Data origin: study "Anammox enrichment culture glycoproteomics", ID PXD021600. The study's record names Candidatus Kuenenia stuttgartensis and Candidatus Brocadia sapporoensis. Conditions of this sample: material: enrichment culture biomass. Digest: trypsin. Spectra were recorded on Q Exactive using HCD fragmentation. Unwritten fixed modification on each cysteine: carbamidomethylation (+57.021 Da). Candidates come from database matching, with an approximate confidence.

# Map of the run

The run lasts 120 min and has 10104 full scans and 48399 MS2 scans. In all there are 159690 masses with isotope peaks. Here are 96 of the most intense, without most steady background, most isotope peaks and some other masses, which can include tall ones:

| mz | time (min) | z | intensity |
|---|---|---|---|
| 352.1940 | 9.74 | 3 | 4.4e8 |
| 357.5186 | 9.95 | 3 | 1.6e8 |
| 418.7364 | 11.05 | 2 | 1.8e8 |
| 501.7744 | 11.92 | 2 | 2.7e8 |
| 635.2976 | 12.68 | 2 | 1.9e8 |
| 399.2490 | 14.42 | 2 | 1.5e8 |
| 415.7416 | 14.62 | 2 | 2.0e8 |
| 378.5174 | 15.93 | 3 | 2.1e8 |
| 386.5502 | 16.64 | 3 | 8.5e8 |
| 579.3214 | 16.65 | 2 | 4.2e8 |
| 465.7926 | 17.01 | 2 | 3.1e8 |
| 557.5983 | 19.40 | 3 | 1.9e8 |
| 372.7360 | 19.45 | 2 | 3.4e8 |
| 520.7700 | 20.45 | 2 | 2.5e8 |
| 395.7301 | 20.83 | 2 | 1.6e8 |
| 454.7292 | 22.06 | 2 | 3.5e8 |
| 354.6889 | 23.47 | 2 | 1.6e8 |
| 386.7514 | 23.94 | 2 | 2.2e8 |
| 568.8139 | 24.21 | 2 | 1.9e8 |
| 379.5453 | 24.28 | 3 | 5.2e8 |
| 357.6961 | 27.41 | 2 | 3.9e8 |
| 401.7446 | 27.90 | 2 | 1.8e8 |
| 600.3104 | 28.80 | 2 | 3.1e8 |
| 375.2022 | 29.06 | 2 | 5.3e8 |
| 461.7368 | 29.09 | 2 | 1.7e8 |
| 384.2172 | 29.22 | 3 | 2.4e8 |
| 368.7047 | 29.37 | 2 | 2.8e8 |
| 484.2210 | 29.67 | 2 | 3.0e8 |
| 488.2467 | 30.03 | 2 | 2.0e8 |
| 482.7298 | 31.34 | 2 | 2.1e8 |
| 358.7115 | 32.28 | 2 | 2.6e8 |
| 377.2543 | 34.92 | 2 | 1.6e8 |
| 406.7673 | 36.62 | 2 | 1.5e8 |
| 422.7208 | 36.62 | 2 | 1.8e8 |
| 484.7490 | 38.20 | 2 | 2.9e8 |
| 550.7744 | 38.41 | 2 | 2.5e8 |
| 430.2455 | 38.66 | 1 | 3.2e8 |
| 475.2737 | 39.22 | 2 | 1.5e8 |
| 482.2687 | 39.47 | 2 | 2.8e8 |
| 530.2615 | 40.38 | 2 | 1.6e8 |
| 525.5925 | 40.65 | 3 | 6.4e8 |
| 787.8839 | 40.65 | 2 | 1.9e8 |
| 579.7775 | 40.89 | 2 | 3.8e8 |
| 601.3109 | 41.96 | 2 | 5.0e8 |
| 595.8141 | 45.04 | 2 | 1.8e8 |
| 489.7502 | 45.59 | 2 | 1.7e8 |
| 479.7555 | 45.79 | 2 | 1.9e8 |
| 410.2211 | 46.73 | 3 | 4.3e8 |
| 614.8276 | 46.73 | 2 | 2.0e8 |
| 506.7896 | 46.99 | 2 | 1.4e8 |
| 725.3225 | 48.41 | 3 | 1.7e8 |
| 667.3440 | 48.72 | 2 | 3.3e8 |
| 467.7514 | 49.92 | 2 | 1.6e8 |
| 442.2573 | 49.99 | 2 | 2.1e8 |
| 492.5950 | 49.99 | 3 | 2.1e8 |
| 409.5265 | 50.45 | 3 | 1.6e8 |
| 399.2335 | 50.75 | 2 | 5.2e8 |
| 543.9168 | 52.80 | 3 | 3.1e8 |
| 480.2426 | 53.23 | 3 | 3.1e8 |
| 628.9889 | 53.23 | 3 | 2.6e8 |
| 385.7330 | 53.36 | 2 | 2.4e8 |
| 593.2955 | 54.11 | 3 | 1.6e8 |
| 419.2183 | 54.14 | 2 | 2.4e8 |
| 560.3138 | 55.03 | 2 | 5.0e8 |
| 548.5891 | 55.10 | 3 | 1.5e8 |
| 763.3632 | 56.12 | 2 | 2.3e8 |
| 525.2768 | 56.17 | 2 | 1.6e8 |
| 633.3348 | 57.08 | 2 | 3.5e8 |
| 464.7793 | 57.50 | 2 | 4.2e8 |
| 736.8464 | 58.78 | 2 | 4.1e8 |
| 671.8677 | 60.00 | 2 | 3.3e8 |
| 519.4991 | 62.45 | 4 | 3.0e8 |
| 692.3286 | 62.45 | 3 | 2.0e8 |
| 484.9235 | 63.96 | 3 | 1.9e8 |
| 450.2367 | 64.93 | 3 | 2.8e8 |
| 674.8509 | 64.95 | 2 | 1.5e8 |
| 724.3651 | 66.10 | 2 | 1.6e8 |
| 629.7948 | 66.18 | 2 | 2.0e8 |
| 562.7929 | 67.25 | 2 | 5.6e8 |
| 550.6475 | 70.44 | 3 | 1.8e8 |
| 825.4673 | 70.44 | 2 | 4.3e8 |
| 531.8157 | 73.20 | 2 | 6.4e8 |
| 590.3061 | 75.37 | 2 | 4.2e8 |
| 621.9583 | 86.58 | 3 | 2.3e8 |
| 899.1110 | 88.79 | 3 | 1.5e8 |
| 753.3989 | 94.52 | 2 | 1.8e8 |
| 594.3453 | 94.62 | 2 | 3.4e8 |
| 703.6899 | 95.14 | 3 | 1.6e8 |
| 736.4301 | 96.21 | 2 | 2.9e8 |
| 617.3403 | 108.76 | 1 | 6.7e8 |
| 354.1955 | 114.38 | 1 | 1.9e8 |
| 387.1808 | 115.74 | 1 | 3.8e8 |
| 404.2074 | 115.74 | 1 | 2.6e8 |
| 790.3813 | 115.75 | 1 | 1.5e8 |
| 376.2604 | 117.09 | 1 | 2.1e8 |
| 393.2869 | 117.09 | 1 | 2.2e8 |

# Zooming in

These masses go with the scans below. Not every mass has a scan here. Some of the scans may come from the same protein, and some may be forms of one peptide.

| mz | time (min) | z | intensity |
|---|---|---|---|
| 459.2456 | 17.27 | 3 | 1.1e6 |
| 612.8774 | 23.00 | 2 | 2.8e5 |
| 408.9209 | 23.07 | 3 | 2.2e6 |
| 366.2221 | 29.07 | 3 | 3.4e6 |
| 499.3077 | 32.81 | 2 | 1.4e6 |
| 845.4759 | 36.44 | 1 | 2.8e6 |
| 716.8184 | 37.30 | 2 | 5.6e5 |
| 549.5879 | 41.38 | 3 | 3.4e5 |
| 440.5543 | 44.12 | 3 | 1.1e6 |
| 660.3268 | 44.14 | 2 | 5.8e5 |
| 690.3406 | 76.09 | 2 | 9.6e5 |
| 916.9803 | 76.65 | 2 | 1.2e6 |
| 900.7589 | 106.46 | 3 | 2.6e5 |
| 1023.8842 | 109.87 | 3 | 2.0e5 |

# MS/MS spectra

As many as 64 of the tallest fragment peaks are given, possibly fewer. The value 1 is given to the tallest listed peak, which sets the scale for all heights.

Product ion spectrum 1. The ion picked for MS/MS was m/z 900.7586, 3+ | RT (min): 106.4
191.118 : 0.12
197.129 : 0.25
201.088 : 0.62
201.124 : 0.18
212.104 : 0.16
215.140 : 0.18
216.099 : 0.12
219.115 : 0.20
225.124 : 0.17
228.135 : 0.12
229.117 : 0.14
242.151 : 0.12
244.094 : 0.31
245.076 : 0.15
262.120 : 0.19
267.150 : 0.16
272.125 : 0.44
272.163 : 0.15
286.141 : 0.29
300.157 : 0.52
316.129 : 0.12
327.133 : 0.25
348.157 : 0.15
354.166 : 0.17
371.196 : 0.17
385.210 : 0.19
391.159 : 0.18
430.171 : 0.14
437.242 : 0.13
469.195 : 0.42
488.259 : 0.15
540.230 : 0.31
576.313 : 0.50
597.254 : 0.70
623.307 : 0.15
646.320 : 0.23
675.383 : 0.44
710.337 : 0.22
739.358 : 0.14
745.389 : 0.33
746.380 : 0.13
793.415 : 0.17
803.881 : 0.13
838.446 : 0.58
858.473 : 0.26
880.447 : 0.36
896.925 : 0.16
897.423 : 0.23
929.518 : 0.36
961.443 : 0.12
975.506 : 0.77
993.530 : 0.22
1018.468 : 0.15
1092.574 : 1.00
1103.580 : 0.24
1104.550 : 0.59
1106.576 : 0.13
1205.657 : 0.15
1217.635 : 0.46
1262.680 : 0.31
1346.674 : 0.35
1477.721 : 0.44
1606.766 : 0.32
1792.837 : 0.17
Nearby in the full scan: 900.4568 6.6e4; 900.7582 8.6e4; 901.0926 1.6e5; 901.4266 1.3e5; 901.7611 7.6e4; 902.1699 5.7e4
Assignments:
y5 576.313
y6 675.383
y7 838.446
y8 975.506
y8^2 488.259
y9 1104.550
y10 1217.635
y11 1346.674
y12 1477.721
y12^2 739.358
y13 1606.766
y13^2 803.881
y14 1792.837
y14^2 896.925
y15^2 961.443
y16^2 1018.468
b3 300.157
b4 371.196
a3 272.163
internal-AEA 272.125
internal-EAF 348.157
internal-NEW 430.171
y14^2 M+1 897.423
Assignment: VAEAFFNEWEMELEHYVSNSLR (prob. 0.99)
From: DUF2959 domain-containing protein (kustd2086, Q1PXR2, Kuenenia stuttgartiensis)

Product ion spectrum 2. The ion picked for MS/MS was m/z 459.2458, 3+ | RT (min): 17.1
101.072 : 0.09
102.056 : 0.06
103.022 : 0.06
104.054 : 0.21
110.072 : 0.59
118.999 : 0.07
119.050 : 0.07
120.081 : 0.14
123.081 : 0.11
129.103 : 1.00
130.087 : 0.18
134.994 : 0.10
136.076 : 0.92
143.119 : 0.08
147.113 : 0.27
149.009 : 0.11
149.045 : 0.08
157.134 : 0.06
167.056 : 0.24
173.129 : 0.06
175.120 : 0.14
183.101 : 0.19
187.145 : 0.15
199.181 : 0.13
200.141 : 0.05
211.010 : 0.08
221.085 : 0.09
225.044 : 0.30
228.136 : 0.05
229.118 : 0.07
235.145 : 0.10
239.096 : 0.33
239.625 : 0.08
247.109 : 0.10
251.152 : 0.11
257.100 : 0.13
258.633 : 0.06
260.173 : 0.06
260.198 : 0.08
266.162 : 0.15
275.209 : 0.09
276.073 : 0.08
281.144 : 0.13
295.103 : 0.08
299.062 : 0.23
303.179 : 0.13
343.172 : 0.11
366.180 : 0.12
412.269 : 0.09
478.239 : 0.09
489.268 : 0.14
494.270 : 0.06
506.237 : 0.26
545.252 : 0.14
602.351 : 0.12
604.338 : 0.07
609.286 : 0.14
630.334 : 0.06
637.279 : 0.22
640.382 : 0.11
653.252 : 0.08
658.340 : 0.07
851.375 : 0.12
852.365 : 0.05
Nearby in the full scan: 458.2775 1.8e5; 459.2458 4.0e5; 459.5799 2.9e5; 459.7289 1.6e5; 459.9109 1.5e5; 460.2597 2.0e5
Assignments:
y1 147.113
y2 275.209
y3 412.269
y5 640.382
b3 343.172
b4 506.237
b5 637.279
b7 851.375
y1-H2O 129.103
y1-NH3 130.087
a4 478.239
a5 609.286
internal-DLH 366.180
internal-DLHK 494.270
imm E 102.056
imm M 104.054
imm H 110.072
imm Y 136.076
Assignment: GREYMVDLHKK (prob. 0.99)
From: Nitrogen regulatory protein P-II (nrp_3, A0A2C9CKI9, Kuenenia stuttgartiensis)

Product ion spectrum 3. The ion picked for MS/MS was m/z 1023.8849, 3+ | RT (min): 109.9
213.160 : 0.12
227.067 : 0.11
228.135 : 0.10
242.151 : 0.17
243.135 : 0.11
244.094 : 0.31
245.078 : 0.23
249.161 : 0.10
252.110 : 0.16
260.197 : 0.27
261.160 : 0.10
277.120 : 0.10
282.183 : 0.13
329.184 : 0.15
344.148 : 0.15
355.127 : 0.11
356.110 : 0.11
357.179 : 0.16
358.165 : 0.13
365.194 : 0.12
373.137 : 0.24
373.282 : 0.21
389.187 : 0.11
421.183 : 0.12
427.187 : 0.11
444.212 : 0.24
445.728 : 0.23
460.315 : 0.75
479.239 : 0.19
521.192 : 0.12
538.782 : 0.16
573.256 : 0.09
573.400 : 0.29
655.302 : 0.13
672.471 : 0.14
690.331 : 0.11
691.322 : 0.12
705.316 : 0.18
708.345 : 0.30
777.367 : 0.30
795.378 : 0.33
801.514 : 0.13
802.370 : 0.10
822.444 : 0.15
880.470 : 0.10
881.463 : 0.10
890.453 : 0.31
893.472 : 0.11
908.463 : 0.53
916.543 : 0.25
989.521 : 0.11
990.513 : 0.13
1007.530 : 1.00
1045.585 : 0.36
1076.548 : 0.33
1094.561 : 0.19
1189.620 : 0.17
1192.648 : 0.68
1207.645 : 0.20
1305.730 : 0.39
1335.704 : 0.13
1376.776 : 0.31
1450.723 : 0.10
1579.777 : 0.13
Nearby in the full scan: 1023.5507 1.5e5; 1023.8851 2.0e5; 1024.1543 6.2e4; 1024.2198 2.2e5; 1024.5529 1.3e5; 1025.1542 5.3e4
Assignments:
y2 260.197
y3 373.282
y4 460.315
y5 573.400
y6 672.471
y7 801.514
y8 916.543
y9 1045.585
y10 1192.648
y11 1305.730
y12 1376.776
b2 252.110
b3 365.194
b4 479.239
b6 708.345
b7 795.378
b8 908.463
b9 1007.530
b10 1094.561
b11 1207.645
b12 1335.704
b13 1450.723
b14 1579.777
b6-H2O 690.331
b6-NH3 691.322
b7-H2O 777.367
b7-H2O^2 389.187
b8-H2O 890.453
b8-H2O^2 445.728
b9-H2O 989.521
b9-NH3 990.513
b10-H2O 1076.548
b10-H2O^2 538.782
a8 880.470
internal-IV 213.160
internal-DE-H2O 227.067
internal-NL 228.135
internal-LQ 242.151
internal-EL 243.135
internal-QD 244.094
internal-DE 245.078
internal-LF 261.160
internal-FE 277.120
internal-LNT 329.184
internal-DEV 344.148
internal-QDE-H2O 355.127
internal-LQD 357.179
internal-DEL 358.165
internal-QDE 373.137
internal-SLQD 444.212
internal-FEDE 521.192
Assignment: HNLNTQSIVSLQDELALFEDEVLSLIK isolated at M+1 (prob. 0.99)
From: DUF2959 domain-containing protein (kustd2086, Q1PXR2, Kuenenia stuttgartiensis)

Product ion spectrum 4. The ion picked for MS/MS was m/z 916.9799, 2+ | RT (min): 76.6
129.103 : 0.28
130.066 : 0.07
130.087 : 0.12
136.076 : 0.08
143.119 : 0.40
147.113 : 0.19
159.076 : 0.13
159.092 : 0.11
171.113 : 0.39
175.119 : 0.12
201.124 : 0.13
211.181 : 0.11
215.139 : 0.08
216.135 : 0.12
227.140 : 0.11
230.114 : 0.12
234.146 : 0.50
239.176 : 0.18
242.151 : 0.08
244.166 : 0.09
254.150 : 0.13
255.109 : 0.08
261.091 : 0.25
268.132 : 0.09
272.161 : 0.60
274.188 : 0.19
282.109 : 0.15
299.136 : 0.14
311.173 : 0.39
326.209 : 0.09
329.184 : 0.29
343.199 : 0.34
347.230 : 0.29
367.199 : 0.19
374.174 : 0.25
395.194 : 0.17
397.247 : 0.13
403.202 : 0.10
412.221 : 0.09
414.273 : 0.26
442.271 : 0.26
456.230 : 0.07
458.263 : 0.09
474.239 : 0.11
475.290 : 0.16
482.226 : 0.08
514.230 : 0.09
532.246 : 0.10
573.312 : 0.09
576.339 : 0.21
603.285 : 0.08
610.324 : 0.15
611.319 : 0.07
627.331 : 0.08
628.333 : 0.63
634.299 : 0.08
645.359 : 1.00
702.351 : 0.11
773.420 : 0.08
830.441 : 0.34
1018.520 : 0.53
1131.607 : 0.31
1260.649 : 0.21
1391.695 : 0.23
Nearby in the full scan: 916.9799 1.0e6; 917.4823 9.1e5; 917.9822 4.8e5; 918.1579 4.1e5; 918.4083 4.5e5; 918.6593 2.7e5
Assignments: no assignments
Assignment: unidentified

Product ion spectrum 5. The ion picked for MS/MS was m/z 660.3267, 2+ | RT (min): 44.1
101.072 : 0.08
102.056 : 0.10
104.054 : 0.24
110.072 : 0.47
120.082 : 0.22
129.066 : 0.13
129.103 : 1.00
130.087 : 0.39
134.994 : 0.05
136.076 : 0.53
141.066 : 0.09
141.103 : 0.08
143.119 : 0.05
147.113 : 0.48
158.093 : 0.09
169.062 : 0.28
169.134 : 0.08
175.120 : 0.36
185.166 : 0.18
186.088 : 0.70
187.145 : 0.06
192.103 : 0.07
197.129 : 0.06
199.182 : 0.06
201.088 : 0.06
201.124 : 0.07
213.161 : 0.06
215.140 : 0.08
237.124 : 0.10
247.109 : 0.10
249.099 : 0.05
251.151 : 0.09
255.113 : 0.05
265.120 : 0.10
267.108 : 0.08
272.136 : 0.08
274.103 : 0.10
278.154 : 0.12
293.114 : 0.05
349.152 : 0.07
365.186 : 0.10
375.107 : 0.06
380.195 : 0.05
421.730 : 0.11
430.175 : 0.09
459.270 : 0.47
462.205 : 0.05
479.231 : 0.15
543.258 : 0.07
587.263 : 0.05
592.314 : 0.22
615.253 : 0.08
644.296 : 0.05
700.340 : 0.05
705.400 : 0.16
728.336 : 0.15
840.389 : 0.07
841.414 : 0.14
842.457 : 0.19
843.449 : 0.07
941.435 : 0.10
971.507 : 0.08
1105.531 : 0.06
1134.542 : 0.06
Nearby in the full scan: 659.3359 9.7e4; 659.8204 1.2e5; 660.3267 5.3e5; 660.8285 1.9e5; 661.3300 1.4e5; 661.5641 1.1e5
Assignments:
y1 147.113
y2 278.154
y3 365.186
y4 479.231
y5 592.314
y6 705.400
y7 842.457
y7^2 421.730
y8 971.507
b2 186.088
b3 349.152
b5 615.253
b6 728.336
b7 841.414
b10^2 587.263
y1-H2O 129.103
y1-NH3 130.087
y4-NH3 462.205
b2-NH3 169.062
a2 158.093
a6 700.340
internal-EH-H2O 249.099
internal-HL 251.151
internal-YE-CO 265.120
internal-EH 267.108
internal-YE 293.114
internal-EHL 380.195
internal-YEH 430.175
internal-YEHL 543.258
imm Q 101.072
imm E 102.056
imm M 104.054
imm H 110.072
imm Y 136.076
Assignment: GQYEHLINSMK (prob. 0.99)
From: DUF2959 domain-containing protein (kustd2086, Q1PXR2, Kuenenia stuttgartiensis)

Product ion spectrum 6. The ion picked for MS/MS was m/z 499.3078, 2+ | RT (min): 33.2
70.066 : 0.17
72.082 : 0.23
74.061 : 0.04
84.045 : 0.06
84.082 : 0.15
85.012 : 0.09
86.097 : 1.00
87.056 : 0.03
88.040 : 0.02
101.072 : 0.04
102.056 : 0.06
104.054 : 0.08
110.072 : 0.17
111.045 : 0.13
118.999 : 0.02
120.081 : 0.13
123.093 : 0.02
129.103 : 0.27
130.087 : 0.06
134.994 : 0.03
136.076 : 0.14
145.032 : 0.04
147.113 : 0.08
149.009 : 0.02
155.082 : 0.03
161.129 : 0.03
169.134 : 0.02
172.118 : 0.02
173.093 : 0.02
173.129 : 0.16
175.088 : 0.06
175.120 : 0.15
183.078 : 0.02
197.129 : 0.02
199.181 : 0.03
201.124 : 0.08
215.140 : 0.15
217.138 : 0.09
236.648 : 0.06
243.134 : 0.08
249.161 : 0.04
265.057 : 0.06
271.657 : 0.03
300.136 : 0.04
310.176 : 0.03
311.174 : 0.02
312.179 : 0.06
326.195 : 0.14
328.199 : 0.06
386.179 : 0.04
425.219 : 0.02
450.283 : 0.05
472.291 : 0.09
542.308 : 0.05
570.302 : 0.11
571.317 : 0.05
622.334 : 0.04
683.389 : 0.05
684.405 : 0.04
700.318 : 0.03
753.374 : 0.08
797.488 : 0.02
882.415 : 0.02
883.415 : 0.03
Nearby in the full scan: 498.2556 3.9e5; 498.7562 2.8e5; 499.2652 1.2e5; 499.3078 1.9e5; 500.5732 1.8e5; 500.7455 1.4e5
Assignments:
y1 147.113
y5 571.317
y6 684.405
y7 797.488
b2 201.124
y1-H2O 129.103
y1-NH3 130.087
a2 173.129
imm K-NH3 84.082
imm L/I 86.097
imm H 110.072
Assignment: SLLLSSHIK (prob. 0.98)
From: DUF2959 domain-containing protein (kustd2086, Q1PXR2, Kuenenia stuttgartiensis)
Likely also present: IEMGDFKR (2+), giving y1 175.120, b2 243.134, y3 450.283, y5 622.334, y6 753.374, y7 882.415

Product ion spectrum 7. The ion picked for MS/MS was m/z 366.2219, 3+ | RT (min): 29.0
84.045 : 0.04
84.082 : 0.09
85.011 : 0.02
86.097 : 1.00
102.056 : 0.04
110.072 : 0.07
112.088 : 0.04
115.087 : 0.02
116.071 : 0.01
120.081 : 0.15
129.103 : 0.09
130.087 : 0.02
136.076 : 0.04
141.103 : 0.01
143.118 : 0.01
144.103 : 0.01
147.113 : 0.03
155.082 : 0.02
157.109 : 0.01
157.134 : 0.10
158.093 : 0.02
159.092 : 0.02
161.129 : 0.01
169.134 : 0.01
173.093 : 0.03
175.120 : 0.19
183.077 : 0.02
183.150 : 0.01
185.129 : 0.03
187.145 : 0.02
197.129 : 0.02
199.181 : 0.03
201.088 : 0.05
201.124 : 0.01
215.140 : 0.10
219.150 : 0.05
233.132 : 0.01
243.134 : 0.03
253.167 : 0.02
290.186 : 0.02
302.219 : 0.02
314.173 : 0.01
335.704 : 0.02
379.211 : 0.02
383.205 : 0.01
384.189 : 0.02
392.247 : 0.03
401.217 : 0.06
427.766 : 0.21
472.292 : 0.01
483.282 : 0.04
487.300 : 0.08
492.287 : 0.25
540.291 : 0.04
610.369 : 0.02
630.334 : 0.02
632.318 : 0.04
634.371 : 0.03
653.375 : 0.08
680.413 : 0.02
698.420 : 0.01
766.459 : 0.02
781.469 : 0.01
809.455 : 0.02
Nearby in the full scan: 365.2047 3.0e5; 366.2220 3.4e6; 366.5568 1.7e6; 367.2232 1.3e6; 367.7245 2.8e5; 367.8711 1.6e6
Assignments:
y1 175.120
y3 401.217
y5^2 335.704
y6^2 392.247
y7^2 427.766
y8^2 492.287
b2 243.134
b3 314.173
y1-H2O 157.109
y1-NH3 158.093
y3-H2O 383.205
y3-NH3 384.189
y4-NH3 540.291
y5-NH3 653.375
y6-NH3 766.459
y8-H2O^2 483.282
a2 215.140
internal-AI-CO 157.134
internal-EA-CO 173.093
internal-EA-H2O 183.077
internal-AI 185.129
internal-EA 201.088
imm E-H2O 84.045
imm L/I 86.097
imm E 102.056
imm R-NH3 112.088
Assignment: IEAIIRPER (prob. 0.99)
From: Nitrogen regulatory protein P-II (nrp_3, A0A2C9CKI9, Kuenenia stuttgartiensis)

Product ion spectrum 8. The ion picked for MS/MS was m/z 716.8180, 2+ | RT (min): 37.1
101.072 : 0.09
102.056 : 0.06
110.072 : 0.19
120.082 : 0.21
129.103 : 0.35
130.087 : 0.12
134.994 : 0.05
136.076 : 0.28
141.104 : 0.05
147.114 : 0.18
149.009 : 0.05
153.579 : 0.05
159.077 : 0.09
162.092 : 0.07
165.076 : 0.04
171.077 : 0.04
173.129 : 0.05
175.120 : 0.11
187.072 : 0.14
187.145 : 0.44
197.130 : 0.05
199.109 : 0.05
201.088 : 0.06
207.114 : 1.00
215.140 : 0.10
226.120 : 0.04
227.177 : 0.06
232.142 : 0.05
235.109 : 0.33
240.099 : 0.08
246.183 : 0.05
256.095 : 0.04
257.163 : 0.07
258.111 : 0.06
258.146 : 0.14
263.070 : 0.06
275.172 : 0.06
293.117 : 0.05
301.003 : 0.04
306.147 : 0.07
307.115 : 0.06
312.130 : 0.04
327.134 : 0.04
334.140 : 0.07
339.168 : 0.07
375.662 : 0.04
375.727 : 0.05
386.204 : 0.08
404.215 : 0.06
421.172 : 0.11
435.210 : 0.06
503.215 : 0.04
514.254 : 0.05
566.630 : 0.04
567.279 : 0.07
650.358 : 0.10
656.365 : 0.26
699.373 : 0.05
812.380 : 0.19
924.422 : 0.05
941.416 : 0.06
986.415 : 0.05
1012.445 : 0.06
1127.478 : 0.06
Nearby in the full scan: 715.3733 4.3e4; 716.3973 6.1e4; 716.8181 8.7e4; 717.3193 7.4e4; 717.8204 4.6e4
Assignments:
y1 147.114
y2 275.172
y3 404.215
y4 567.279
y7 812.380
y8 941.416
y9 1012.445
y10 1127.478
b2 235.109
b3 306.147
b4 421.172
y1-H2O 129.103
y1-NH3 130.087
y2-H2O 257.163
y2-NH3 258.146
y3-H2O 386.204
a2 207.114
internal-AD-CO 159.077
internal-AD 187.072
internal-AE 201.088
internal-EQ-H2O 240.099
internal-EQ 258.111
internal-FAD 334.140
imm Q 101.072
imm E 102.056
imm F 120.082
imm Y 136.076
Assignment: SFADAEGSTYEQK (prob. 0.99)
From: DUF2959 domain-containing protein (kustd2086, Q1PXR2, Kuenenia stuttgartiensis)

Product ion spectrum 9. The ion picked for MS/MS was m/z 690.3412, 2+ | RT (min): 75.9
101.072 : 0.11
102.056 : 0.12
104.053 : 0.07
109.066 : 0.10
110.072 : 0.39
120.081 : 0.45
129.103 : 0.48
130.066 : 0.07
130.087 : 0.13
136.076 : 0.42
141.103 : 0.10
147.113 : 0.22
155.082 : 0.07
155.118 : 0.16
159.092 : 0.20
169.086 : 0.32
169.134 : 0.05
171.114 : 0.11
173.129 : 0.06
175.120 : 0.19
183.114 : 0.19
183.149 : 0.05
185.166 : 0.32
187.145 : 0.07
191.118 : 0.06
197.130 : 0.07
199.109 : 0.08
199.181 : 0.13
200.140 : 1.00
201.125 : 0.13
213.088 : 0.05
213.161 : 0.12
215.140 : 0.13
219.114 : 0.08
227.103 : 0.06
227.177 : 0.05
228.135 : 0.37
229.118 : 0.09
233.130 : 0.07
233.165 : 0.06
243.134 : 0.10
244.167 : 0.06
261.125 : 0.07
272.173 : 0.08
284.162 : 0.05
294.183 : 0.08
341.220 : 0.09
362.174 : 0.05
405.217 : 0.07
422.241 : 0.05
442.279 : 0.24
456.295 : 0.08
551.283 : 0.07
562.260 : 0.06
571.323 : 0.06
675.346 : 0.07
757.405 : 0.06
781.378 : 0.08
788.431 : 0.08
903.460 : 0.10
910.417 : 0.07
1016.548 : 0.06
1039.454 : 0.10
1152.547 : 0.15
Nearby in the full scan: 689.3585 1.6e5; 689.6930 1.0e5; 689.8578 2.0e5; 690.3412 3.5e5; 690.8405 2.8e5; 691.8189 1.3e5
Assignments:
y1 147.113
y2 294.183
y3 422.241
y4 551.283
y6 781.378
y7 910.417
y8 1039.454
y9 1152.547
b2 228.135
b3 341.220
y1-H2O 129.103
y1-NH3 130.087
y3-NH3 405.217
a2 200.140
imm Q 101.072
imm E 102.056
imm F 120.081
Assignment: NILEETEEQFK (prob. 0.99)
From: DUF2959 domain-containing protein (kustd2086, Q1PXR2, Kuenenia stuttgartiensis)

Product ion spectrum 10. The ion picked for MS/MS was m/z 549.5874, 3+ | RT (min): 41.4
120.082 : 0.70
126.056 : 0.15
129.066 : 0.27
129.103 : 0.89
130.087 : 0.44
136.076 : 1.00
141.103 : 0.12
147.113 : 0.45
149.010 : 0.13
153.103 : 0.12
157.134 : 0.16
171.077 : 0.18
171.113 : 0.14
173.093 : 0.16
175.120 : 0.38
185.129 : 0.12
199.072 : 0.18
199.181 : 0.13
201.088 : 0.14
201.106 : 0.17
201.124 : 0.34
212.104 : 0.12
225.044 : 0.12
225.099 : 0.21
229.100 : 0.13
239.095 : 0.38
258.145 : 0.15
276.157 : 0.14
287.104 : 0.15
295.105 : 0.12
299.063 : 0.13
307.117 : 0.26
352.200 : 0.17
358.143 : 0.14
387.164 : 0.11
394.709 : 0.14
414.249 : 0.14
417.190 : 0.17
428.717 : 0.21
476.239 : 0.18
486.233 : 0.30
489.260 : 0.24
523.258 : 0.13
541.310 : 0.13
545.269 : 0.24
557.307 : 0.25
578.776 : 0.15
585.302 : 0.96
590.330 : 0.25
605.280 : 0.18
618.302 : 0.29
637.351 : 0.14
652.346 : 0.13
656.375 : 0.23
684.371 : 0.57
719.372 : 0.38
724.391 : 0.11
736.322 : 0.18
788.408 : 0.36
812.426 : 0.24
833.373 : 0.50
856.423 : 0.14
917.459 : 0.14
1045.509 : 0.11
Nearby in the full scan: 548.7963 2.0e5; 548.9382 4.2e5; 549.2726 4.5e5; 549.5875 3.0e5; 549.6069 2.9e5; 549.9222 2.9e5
Assignments: no assignments
Assignment: no peptide assigned

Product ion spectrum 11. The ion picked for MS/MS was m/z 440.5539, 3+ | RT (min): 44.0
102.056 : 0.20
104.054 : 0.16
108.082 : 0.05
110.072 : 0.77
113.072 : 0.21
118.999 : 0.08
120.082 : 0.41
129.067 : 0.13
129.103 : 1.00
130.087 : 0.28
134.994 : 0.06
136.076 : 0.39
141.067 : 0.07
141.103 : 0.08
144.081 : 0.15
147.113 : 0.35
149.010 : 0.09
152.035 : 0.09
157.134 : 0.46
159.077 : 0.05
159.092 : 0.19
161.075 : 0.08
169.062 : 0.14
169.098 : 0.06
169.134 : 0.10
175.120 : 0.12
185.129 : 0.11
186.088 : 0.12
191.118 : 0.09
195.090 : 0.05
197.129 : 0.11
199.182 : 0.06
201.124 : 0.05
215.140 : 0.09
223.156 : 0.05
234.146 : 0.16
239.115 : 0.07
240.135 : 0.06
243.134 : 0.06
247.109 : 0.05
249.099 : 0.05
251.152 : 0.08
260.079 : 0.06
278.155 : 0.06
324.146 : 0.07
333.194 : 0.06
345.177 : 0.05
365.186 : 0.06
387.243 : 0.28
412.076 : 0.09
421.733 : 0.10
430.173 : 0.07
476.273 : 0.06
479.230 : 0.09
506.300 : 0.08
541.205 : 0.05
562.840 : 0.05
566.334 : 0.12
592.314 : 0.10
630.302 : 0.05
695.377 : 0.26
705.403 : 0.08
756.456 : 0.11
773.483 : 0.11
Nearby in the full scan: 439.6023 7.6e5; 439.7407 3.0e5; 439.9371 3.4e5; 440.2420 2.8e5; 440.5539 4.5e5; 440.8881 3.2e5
Same neutral mass as scan 5, in a different charge state and at about the same time. Recurring here: scan 5's b2, y1, y2, y3, y4, y5, y6 and y7^2.
Assignments:
y1 147.113
y2 278.155
y3 365.186
y4 479.230
y5 592.314
y6 705.403
y7^2 421.733
b2 186.088
y1-H2O 129.103
y1-NH3 130.087
b2-NH3 169.062
internal-YEH 430.173
imm E 102.056
imm M 104.054
imm H 110.072
imm Y 136.076
Assignment: GQYEHLINSMK (prob. 0.99)
From: DUF2959 domain-containing protein (kustd2086, Q1PXR2, Kuenenia stuttgartiensis)

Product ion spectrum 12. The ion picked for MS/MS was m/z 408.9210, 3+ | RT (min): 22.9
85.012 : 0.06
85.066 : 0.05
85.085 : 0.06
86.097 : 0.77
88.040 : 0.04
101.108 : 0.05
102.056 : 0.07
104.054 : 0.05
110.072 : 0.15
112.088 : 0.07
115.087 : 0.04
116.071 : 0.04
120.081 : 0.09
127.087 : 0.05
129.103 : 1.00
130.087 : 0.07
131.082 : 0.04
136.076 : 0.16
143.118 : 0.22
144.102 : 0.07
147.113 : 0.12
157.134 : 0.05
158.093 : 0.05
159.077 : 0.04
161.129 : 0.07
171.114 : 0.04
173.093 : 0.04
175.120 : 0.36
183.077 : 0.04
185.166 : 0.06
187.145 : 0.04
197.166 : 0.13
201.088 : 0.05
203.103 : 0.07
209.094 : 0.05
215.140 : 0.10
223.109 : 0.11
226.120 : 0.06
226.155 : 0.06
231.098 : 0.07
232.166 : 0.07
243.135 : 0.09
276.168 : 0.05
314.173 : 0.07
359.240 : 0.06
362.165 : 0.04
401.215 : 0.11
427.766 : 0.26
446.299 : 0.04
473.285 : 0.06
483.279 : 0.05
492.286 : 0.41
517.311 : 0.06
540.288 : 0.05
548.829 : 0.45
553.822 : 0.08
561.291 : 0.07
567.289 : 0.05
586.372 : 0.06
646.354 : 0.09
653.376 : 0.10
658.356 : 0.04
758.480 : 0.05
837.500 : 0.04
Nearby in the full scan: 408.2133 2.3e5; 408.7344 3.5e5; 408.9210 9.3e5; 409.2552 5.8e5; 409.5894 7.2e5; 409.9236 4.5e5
Compared with scan 7, the neutral mass is about 128.10 Da heavier. The peaks in common include that scan's y1, y3, y7^2 and y8^2.
Assignments:
y1 175.120
y3 401.215
y7^2 427.766
y8^2 492.286
y9^2 548.829
y1-NH3 158.093
y4-NH3 540.288
y5-NH3 653.376
y7-NH3 837.500
y8-H2O^2 483.279
b9-NH3^2 517.311
a1 101.108
internal-IEA 314.173
imm L/I 86.097
imm E 102.056
imm R-NH3 112.088
Assignment: KIEAIIRPER (prob. 0.95)
From: Nitrogen regulatory protein P-II (nrp_3, A0A2C9CKI9, Kuenenia stuttgartiensis)

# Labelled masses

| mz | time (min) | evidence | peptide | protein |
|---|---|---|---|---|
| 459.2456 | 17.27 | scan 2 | GREYMVDLHKK | Nitrogen regulatory protein P-II (A0A2C9CKI9) |
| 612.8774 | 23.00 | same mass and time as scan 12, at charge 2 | KIEAIIRPER | Nitrogen regulatory protein P-II (A0A2C9CKI9) |
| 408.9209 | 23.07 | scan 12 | KIEAIIRPER | Nitrogen regulatory protein P-II (A0A2C9CKI9) |
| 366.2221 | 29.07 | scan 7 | IEAIIRPER | Nitrogen regulatory protein P-II (A0A2C9CKI9) |
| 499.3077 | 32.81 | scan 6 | SLLLSSHIK | DUF2959 domain-containing protein (Q1PXR2) |
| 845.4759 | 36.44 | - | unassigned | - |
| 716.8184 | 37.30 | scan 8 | SFADAEGSTYEQK | DUF2959 domain-containing protein (Q1PXR2) |
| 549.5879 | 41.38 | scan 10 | unassigned | - |
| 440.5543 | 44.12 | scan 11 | GQYEHLINSMK | DUF2959 domain-containing protein (Q1PXR2) |
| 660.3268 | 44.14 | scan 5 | GQYEHLINSMK | DUF2959 domain-containing protein (Q1PXR2) |
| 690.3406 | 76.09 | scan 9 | NILEETEEQFK | DUF2959 domain-containing protein (Q1PXR2) |
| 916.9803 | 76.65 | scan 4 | unassigned | - |
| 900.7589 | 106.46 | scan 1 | VAEAFFNEWEMELEHYVSNSLR | DUF2959 domain-containing protein (Q1PXR2) |
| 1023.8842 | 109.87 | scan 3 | HNLNTQSIVSLQDELALFEDEVLSLIK isolated at M+1 | DUF2959 domain-containing protein (Q1PXR2) |

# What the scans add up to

- Scans 1, 3, 5, 6, 8, 9 and 11: 6 peptides of DUF2959 domain-containing protein (kustd2086, Q1PXR2, Kuenenia stuttgartiensis). These scans cover residues 65-75, 83-95, 110-118, 123-144, 156-166 and 188-214 of its 232 residues.
- Scans 2, 7 and 12: 3 peptides of Nitrogen regulatory protein P-II (nrp_3, A0A2C9CKI9, Kuenenia stuttgartiensis). These scans cover residues 3-12 and 48-58 of its 148 residues.